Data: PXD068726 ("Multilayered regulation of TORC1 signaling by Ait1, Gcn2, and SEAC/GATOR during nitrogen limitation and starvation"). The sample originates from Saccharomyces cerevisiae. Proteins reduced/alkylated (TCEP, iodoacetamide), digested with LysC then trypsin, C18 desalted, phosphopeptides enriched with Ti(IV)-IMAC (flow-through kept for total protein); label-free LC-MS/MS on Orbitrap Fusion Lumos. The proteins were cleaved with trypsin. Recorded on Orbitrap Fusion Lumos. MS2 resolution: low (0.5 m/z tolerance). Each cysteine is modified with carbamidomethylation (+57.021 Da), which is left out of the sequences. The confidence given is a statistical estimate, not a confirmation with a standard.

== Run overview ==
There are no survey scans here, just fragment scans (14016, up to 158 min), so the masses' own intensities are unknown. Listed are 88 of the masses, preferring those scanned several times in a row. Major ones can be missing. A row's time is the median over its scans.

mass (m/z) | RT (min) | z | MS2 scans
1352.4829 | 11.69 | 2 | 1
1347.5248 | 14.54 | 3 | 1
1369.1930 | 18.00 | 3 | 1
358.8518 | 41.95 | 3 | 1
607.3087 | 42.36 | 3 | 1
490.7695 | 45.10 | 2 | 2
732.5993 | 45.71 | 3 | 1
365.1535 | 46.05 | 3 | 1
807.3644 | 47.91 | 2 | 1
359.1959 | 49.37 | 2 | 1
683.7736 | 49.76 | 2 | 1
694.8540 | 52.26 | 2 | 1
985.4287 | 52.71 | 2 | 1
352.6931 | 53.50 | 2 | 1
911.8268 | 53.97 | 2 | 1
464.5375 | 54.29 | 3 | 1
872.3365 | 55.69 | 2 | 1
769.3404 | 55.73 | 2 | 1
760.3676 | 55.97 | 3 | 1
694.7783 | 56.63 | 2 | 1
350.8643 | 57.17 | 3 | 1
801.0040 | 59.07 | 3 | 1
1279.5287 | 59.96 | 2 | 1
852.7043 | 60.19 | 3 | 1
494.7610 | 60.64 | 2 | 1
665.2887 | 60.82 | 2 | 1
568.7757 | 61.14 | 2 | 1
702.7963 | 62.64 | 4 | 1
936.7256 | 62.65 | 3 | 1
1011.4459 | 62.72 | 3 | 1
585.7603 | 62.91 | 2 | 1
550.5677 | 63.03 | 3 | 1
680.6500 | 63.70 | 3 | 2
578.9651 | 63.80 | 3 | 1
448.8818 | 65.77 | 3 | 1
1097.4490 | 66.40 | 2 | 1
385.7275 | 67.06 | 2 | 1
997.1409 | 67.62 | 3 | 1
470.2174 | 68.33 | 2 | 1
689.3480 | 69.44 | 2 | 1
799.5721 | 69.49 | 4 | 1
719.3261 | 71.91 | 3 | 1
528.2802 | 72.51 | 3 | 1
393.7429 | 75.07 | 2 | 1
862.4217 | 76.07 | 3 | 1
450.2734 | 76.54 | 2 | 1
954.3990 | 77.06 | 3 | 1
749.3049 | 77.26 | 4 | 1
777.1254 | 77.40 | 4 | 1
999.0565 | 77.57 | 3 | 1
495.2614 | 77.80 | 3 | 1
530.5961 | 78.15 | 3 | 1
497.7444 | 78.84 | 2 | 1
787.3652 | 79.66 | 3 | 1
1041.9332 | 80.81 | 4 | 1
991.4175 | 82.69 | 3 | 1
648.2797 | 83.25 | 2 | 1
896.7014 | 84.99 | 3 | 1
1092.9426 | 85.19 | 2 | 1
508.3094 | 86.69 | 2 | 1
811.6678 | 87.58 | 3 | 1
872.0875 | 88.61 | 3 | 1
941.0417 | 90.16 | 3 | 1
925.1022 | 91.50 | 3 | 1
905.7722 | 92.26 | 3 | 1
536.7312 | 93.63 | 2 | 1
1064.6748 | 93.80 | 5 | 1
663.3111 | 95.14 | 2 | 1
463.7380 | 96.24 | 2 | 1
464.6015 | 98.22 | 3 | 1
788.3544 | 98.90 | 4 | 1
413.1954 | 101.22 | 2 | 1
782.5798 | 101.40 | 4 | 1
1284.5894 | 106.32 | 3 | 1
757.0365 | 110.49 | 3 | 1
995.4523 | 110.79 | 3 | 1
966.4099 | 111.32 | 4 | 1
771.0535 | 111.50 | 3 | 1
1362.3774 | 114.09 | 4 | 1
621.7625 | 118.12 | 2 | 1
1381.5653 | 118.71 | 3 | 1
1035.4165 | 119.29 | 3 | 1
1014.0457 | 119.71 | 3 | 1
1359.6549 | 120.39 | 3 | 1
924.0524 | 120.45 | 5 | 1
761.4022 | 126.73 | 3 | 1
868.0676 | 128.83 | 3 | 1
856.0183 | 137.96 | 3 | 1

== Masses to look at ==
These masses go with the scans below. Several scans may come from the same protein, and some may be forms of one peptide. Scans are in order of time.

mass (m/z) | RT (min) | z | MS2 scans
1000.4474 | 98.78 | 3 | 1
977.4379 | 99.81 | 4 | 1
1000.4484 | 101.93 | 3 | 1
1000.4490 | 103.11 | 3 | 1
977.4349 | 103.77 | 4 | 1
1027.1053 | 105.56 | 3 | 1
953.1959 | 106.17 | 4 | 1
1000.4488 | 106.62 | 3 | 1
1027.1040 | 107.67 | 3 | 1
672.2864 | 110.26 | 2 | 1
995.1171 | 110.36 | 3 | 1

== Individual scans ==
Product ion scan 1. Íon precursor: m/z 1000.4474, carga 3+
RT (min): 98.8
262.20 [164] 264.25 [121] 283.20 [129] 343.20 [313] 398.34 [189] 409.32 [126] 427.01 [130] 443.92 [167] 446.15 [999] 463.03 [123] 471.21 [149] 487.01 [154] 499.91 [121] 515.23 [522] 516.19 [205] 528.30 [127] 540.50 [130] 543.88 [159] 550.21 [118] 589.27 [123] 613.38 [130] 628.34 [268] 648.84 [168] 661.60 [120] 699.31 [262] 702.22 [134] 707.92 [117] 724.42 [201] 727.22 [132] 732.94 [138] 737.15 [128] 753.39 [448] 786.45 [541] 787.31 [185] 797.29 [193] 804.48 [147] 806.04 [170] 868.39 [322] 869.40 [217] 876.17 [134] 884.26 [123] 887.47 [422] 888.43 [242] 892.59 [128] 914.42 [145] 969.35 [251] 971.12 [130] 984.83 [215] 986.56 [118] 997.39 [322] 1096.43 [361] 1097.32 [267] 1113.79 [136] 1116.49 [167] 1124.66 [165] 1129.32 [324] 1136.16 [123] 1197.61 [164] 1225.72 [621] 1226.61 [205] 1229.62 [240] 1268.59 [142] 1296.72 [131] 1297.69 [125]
Peptide matches:
* RADQGPQDEVEATQM(ox)NDLTSAIS(ph)PSSR	probable, 95%
Fragment assignments: y2 at 262.20, y4 at 446.15, y7 at 797.29, y8 at 884.26, b3 at 343.20, b4 at 471.21, b5 at 528.30, b7 at 753.39, b8 at 868.39, b9 at 997.39, b10 at 1096.43, b11 at 1225.72, b12 at 1296.72, b12^2 at 648.84, y5-98 at 515.23, y6-98 at 628.34, y8-98 at 786.45, y9-98 at 887.47, y12-98 at 1229.62, y5 or b11^2 at 613.38, y7-98 or b13^2 at 699.31, b23-18^2 or a12 at 1268.59, y5-98 isotope at 516.19, y8-98 isotope at 787.31, b8 isotope at 869.40, y9-98 isotope at 888.43, b10 isotope at 1097.32, b11 isotope at 1226.61, b12 isotope at 1297.69

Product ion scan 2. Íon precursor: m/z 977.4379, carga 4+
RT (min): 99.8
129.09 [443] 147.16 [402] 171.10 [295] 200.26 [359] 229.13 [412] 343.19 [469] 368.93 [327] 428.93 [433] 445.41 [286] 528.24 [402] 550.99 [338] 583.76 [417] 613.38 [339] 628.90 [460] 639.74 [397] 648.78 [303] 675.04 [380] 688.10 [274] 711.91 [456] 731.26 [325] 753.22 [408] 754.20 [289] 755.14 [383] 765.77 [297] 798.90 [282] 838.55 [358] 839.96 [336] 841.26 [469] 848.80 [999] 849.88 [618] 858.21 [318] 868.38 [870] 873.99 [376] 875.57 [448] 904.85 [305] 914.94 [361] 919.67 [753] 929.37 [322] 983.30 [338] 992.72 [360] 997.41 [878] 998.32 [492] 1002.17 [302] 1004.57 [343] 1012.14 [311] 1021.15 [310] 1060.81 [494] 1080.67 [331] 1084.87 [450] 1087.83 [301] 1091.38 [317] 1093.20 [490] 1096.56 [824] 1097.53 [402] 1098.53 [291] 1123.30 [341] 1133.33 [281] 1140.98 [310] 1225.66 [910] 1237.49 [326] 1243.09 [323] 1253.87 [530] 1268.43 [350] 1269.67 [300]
Peptide matches:
* RADQGPQDEVEATQM(ox)NDLTS(ph)AIS(ph)PSSRQAQELEK selected as M+1	outside chance, 15%
* RADQGPQDEVEATQM(ox)NDLT(ph)SAIS(ph)PSSRQAQELEK selected as M+1	outside chance, 15%
* RADQGPQDEVEATQM(ox)NDLTSAIS(ph)PSS(ph)RQAQELEK selected as M+1	outside chance, 10%
* RADQGPQDEVEAT(ph)QM(ox)NDLTSAIS(ph)PSSRQAQELEK selected as M+1	outside chance, 10%
Fragment assignments, taking the likeliest candidate: y1 at 147.16, y18^2 at 1060.81, b3 at 343.19, b5 at 528.24, b8 at 868.38, b9 at 997.41, b10 at 1096.56, b11^2 at 613.38, b12^2 at 648.78, b20-98^2 at 1093.20, a1 or y1-18 at 129.09, b20-18^2 or b20-17^2 at 1133.33, b9 isotope at 998.32, b10 isotope at 1097.53

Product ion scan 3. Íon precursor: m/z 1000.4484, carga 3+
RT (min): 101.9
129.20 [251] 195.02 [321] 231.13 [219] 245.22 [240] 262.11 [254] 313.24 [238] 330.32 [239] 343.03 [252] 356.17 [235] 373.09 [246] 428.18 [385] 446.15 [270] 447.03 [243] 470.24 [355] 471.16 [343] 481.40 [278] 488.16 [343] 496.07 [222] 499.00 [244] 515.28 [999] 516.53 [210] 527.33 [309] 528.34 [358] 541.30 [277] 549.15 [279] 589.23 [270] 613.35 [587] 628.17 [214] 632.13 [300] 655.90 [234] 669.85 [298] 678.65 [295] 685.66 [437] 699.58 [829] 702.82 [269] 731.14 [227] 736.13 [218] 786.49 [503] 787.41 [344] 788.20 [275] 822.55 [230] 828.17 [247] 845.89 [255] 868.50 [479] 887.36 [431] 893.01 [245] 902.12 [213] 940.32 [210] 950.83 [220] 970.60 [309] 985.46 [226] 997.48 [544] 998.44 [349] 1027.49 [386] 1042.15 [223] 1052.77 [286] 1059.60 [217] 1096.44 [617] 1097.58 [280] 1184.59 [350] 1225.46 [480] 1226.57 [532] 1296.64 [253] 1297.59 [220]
Peptide matches:
* RADQGPQDEVEATQM(ox)NDLTSAIS(ph)PSSR	uncertain, 50%
* RADQGPQDEVEATQM(ox)NDLTSAISPS(ph)SR	uncertain, 45%
Fragment assignments, taking the likeliest candidate: y2 at 262.11, y4 at 446.15, y5 at 613.35, y9 at 985.46, b3 at 343.03, b5 at 528.34, b6^2 at 313.24, b8 at 868.50, b9 at 997.48, b10 at 1096.44, b11 at 1225.46, b12 at 1296.64, b13^2 at 699.58, y2-17 at 245.22, y5-98 at 515.28, y8-98 at 786.49, b15-18^2 at 828.17, a1 at 129.20, b9 isotope at 998.44, b10 isotope at 1097.58, b12 isotope at 1297.59

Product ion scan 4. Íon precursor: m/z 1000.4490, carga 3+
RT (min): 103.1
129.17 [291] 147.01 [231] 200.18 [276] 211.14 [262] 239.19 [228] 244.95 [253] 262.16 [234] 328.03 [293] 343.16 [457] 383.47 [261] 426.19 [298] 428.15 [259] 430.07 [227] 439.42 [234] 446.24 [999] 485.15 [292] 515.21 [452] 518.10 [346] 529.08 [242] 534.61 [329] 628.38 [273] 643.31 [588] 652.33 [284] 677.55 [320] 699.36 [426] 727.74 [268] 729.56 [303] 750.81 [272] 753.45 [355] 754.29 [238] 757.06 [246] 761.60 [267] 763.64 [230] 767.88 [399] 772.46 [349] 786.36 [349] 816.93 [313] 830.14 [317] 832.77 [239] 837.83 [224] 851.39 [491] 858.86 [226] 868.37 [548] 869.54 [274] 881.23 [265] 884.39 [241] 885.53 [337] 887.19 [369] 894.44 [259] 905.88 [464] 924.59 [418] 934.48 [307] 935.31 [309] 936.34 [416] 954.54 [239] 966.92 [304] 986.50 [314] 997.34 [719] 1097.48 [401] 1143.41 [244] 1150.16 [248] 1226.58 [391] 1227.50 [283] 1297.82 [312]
The same precursor as scan 1, but 4 min later. The peaks in common include scan 1's b3, b7, b8, b9, y2, y4 and y8.
Peptide matches:
* RADQGPQDEVEATQM(ox)NDLTSAIS(ph)PSSR	probable, 85%
Fragment assignments: y2 at 262.16, y4 at 446.24, y8 at 884.39, b3 at 343.16, b7 at 753.45, b8 at 868.37, b9 at 997.34, b14^2 at 763.64, y4-18 at 428.15, y5-98 at 515.21, y6-98 at 628.38, y8-98 at 786.36, b2-17 at 211.14, b8-17 at 851.39, a1 at 129.17, a2 at 200.18, b13^2 or y7-98 at 699.36, b8 isotope at 869.54

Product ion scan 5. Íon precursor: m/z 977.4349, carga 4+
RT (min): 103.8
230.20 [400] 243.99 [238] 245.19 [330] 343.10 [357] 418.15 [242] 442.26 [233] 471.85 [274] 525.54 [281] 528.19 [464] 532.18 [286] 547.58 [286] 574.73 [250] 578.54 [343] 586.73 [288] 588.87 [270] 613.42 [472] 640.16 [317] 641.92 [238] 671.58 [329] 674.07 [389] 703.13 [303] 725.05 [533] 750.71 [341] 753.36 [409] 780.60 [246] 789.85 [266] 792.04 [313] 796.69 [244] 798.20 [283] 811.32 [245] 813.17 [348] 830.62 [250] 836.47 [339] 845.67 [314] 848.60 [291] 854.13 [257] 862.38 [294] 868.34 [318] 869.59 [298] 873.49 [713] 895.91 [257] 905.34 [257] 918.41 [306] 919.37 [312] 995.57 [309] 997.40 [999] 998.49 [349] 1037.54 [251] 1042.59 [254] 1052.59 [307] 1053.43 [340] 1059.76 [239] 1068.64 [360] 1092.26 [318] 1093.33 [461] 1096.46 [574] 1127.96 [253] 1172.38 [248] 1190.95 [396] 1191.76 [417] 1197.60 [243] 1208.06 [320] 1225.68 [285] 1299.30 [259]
Peptide matches:
* RADQGPQDEVEATQM(ox)NDLTS(ph)AIS(ph)PSSRQAQELEK selected as M+1	outside chance, 25%
* RADQGPQDEVEATQM(ox)NDLTSAIS(ph)PSS(ph)RQAQELEK selected as M+1	outside chance, 10%
* RADQGPQDEVEATQM(ox)NDLTSAIS(ph)PS(ph)SRQAQELEK selected as M+1	outside chance, 10%
* RADQGPQDEVEATQM(ox)NDLTS(ph)AISPSS(ph)RQAQELEK selected as M+1	outside chance, 5%
Fragment assignments, taking the likeliest candidate: y15^2 at 895.91, y20^2 at 1190.95, b3 at 343.10, b5 at 528.19, b7 at 753.36, b8 at 868.34, b9 at 997.40, b10 at 1096.46, b11^2 at 613.42, y19-98^2 at 1068.64, b9 isotope at 998.49

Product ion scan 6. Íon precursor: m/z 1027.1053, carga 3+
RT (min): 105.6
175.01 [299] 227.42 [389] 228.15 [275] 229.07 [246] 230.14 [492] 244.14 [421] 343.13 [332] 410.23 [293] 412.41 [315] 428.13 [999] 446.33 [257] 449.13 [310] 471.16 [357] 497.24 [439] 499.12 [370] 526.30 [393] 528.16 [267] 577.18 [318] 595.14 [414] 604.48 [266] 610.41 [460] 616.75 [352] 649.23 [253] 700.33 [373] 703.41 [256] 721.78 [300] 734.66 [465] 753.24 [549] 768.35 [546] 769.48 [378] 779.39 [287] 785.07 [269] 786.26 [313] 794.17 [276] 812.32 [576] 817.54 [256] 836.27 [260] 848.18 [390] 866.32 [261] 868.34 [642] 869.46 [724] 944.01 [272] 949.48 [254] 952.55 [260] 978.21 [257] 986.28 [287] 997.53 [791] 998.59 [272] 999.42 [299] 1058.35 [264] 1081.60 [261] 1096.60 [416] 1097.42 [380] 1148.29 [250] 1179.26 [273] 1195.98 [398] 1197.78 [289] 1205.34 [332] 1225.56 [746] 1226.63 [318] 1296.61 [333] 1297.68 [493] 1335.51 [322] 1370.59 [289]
Against scan 4, the neutral mass is about 79.97 Da heavier. Shared peaks include scan 4's b3, b7, b8 and b9. Moved by the same mass: scan 4's y4 to 526.30.
Peptide matches:
* RADQGPQDEVEATQM(ox)NDLTSAIS(ph)PSS(ph)R	favoured, 80%
* RADQGPQDEVEATQM(ox)NDLTSAIS(ph)PS(ph)SR	outside chance, 15%
Fragment assignments, taking the likeliest candidate: y1 at 175.01, y4 at 526.30, b2 at 228.15, b3 at 343.13, b4 at 471.16, b5 at 528.16, b7 at 753.24, b8 at 868.34, b9 at 997.53, b10 at 1096.60, b11 at 1225.56, b12 at 1296.61, b12^2 at 649.23, b19^2 at 1058.35, y2-98 at 244.14, y5-98 at 595.14, y7-98 at 779.39, y8-98 at 866.32, y21-98^2 at 1179.26, b18-17^2 or b18-18^2 at 999.42, b9 isotope at 998.59, b11 isotope at 1226.63

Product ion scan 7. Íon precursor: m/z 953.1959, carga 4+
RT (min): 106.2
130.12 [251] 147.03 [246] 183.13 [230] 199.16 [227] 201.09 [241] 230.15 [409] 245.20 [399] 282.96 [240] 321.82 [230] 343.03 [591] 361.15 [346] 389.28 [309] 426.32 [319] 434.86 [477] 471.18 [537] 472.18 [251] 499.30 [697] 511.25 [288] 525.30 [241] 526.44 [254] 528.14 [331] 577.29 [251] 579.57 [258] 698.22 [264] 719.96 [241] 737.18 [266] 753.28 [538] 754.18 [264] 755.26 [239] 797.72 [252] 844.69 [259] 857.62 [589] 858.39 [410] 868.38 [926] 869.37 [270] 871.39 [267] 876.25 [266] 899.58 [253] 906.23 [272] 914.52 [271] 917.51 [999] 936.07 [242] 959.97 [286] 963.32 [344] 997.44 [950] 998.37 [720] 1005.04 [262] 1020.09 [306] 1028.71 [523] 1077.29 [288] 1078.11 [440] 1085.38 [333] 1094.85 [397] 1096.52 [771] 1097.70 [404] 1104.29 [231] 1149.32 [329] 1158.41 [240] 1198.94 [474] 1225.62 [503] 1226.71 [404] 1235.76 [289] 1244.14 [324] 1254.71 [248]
Peptide matches:
* RADQGPQDEVEATQMNDLTSAIS(ph)PSSRQAQELEK	outside chance, 35%
* RADQGPQDEVEATQMNDLTSAISPS(ph)SRQAQELEK	outside chance, 20%
* RADQGPQDEVEATQMNDLTSAISPSS(ph)RQAQELEK	outside chance, 20%
* RADQGPQDEVEATQMNDLTS(ph)AISPSSRQAQELEK	outside chance, 10%
Fragment assignments, taking the likeliest candidate: y1 at 147.03, y3 at 389.28, y17^2 at 963.32, y19^2 at 1077.29, y29^3 at 1094.85, b3 at 343.03, b4 at 471.18, b5 at 528.14, b7 at 753.28, b8 at 868.38, b8^2 at 434.86, b9 at 997.44, b9^2 at 499.30, b10 at 1096.52, b11 at 1225.62, y1-17 at 130.12, y11-18 at 1254.71, y19-98^2 at 1028.71, y23-98^2 at 1244.14, b5-17 at 511.25, y10-17 or y21-98^2 at 1158.41, b7 isotope at 754.18, b8 isotope at 869.37, b9 isotope at 998.37, b10 isotope at 1097.70, b11 isotope at 1226.71

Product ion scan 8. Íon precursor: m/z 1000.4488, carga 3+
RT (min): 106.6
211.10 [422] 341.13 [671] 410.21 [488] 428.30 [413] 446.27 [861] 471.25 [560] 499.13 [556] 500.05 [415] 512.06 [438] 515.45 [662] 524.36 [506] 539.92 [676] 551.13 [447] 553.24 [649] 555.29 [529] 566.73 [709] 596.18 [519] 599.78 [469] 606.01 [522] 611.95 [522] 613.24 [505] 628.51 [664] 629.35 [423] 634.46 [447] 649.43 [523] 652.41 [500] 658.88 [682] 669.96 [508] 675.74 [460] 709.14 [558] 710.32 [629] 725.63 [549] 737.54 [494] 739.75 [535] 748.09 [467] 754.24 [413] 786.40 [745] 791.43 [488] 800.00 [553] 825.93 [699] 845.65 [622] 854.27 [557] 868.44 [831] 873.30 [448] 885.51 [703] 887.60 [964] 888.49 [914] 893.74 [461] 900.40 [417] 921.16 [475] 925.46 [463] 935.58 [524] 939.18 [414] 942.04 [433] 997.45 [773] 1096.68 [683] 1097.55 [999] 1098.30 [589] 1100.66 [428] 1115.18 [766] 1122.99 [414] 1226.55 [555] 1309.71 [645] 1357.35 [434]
Same precursor as scan 4, but 4 min later. Recurring here: scan 4's b8, b9 and y4.
Peptide matches:
* RADQGPQDEVEATQM(ox)NDLTSAIS(ph)PSSR	uncertain, 55%
* RADQGPQDEVEATQM(ox)NDLTSAISPS(ph)SR	outside chance, 20%
* RADQGPQDEVEATQM(ox)NDLTSAISPSS(ph)R	outside chance, 15%
Fragment assignments, taking the likeliest candidate: y4 at 446.27, y5 at 613.24, b4 at 471.25, b8 at 868.44, b9 at 997.45, y8-98 at 786.40

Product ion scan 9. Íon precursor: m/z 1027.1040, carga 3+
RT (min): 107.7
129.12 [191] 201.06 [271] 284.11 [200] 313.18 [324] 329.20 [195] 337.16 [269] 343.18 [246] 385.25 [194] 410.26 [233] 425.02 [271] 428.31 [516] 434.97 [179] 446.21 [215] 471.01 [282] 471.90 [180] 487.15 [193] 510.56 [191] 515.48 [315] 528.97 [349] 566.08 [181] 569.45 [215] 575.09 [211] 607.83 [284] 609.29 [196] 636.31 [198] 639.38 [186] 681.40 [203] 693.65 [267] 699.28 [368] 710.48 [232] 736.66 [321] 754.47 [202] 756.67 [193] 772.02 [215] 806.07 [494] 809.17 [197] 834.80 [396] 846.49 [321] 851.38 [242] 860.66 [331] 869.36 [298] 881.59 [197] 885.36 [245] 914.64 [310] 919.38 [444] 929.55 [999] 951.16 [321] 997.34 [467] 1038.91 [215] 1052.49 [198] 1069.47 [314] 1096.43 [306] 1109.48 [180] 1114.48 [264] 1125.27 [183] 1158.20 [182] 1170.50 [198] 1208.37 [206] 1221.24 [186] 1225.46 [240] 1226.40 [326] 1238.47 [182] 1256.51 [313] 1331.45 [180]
Peptide matches:
* RADQGPQDEVEATQM(ox)NDLTS(ph)AIS(ph)PSSR	outside chance, 30%
* RADQGPQDEVEATQM(ox)NDLT(ph)SAIS(ph)PSSR	outside chance, 15%
* RADQGPQDEVEATQM(ox)NDLTSAIS(ph)PS(ph)SR	outside chance, 15%
* RADQGPQDEVEATQM(ox)NDLTSAIS(ph)PSS(ph)R	outside chance, 10%
Fragment assignments, taking the likeliest candidate: y4 at 446.21, b3 at 343.18, b4 at 471.01, b6^2 at 313.18, b8^2 at 434.97, b9 at 997.34, b10 at 1096.43, b11 at 1225.46, b17^2 at 951.16, b8-17 at 851.38, b11-17 at 1208.37, b14-18^2 at 754.47, a1 at 129.12, b13^2 or y7-98 at 699.28

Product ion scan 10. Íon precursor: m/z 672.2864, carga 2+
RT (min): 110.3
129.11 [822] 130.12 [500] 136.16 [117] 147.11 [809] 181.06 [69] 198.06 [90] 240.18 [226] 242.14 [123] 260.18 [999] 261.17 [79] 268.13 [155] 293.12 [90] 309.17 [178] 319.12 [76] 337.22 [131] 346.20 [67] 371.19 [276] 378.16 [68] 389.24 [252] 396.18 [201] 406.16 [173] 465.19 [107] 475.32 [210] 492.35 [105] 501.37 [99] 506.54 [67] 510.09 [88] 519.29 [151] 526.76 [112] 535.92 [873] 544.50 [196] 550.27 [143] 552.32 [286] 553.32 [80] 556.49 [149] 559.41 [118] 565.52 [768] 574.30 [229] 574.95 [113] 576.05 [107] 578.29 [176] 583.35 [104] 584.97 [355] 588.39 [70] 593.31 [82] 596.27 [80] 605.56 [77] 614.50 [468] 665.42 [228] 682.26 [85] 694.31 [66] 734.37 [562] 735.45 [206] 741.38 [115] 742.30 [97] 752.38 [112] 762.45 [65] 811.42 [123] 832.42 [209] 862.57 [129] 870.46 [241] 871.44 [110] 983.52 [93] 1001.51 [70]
Peptide matches:
* (ac)-S(ph)SSKS(ph)LYELK	uncertain, 60%
* (ac)-SS(ph)SKS(ph)LYELK	outside chance, 25%
* (ac)-S(ph)SS(ph)KSLYELK	outside chance, 5%
Fragment assignments, taking the likeliest candidate: y1 at 147.11, y2 at 260.18, y3 at 389.24, y4 at 552.32, y5 at 665.42, y6 at 832.42, y1-18 at 129.11, y2-18 at 242.14, y6-98 at 734.37, y7-98 at 862.57, y8-98^2 at 475.32, b6-98 at 694.31, b9-98^2 at 550.27, imm. Y at 136.16, y4 isotope at 553.32, y6-98 isotope at 735.45

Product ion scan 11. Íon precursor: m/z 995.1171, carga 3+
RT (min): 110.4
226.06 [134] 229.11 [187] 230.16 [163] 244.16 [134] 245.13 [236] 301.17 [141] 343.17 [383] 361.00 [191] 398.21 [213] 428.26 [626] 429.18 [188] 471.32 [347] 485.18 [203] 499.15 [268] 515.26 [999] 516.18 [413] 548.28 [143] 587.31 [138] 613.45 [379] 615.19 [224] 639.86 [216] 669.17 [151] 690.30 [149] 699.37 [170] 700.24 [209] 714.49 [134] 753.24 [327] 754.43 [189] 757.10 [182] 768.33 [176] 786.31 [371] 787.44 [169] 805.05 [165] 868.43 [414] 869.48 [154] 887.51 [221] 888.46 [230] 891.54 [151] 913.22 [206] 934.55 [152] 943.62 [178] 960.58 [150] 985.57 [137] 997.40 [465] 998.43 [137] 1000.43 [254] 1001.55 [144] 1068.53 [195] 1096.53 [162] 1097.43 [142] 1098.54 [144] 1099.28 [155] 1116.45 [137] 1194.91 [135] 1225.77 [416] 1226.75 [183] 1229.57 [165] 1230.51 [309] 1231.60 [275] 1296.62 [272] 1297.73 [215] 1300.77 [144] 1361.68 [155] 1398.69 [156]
Peptide matches:
* RADQGPQDEVEATQMNDLTSAISPSS(ph)R	uncertain, 45%
* RADQGPQDEVEATQMNDLTSAISPS(ph)SR	outside chance, 30%
* RADQGPQDEVEATQMNDLTSAIS(ph)PSSR	outside chance, 20%
Fragment assignments, taking the likeliest candidate: y9 at 985.57, y10 at 1098.54, y20^2 at 1116.45, b3 at 343.17, b4 at 471.32, b7 at 753.24, b8 at 868.43, b9 at 997.40, b10 at 1096.53, b11 at 1225.77, b12 at 1296.62, b17^2 at 943.62, y2-98 at 244.16, y4-98 at 428.26, y5-98 at 515.26, y8-98 at 786.31, y9-98 at 887.51, b13-18^2 at 690.30, b17-18^2 at 934.55, a10 at 1068.53, y5 or b11^2 at 613.45, y7-98 or b13^2 at 699.37, y10-98 or b18^2 at 1000.43, b23^2 or y12-98 at 1229.57, y5-98 isotope at 516.18, b7 isotope at 754.43, y8-98 isotope at 787.44, b8 isotope at 869.48, b9 isotope at 998.43, b10 isotope at 1097.43, b11 isotope at 1226.75, b12 isotope at 1297.73

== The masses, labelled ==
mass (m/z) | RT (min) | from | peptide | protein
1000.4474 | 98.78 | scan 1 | RADQGPQDEVEATQM(ox)NDLTSAIS(ph)PSSR | AGP1
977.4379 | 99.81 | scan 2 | RADQGPQDEVEATQM(ox)NDLTS(ph)AIS(ph)PSSRQAQELEK selected as M+1 (only a guess) | AGP1, if the peptide is right
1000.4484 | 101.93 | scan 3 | RADQGPQDEVEATQM(ox)NDLTSAIS(ph)PSSR (site uncertain) | AGP1
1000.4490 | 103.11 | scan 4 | RADQGPQDEVEATQM(ox)NDLTSAIS(ph)PSSR | AGP1
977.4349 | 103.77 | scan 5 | RADQGPQDEVEATQM(ox)NDLTS(ph)AIS(ph)PSSRQAQELEK selected as M+1 (only a guess) | AGP1, if the peptide is right
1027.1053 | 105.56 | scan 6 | RADQGPQDEVEATQM(ox)NDLTSAIS(ph)PSS(ph)R (site uncertain) | AGP1
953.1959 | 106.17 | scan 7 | RADQGPQDEVEATQMNDLTSAIS(ph)PSSRQAQELEK (site uncertain) | AGP1
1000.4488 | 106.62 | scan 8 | RADQGPQDEVEATQM(ox)NDLTSAIS(ph)PSSR (site uncertain) | AGP1
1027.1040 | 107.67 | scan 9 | RADQGPQDEVEATQM(ox)NDLTS(ph)AIS(ph)PSSR (only a guess) | AGP1, if the peptide is right
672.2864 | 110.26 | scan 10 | (ac)-S(ph)SSKS(ph)LYELK (site uncertain) | AGP1
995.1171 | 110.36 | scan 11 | RADQGPQDEVEATQMNDLTSAISPSS(ph)R (site uncertain) | AGP1

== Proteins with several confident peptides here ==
- Scans 1, 3, 4, 6, 7, 8, 10 and 11: 3 peptides of General amino acid permease AGP1 (AGP1, P25376). These scans cover residues 2-11 and 65-98 of its 633 residues. Scans 2, 5 and 9 may belong here too.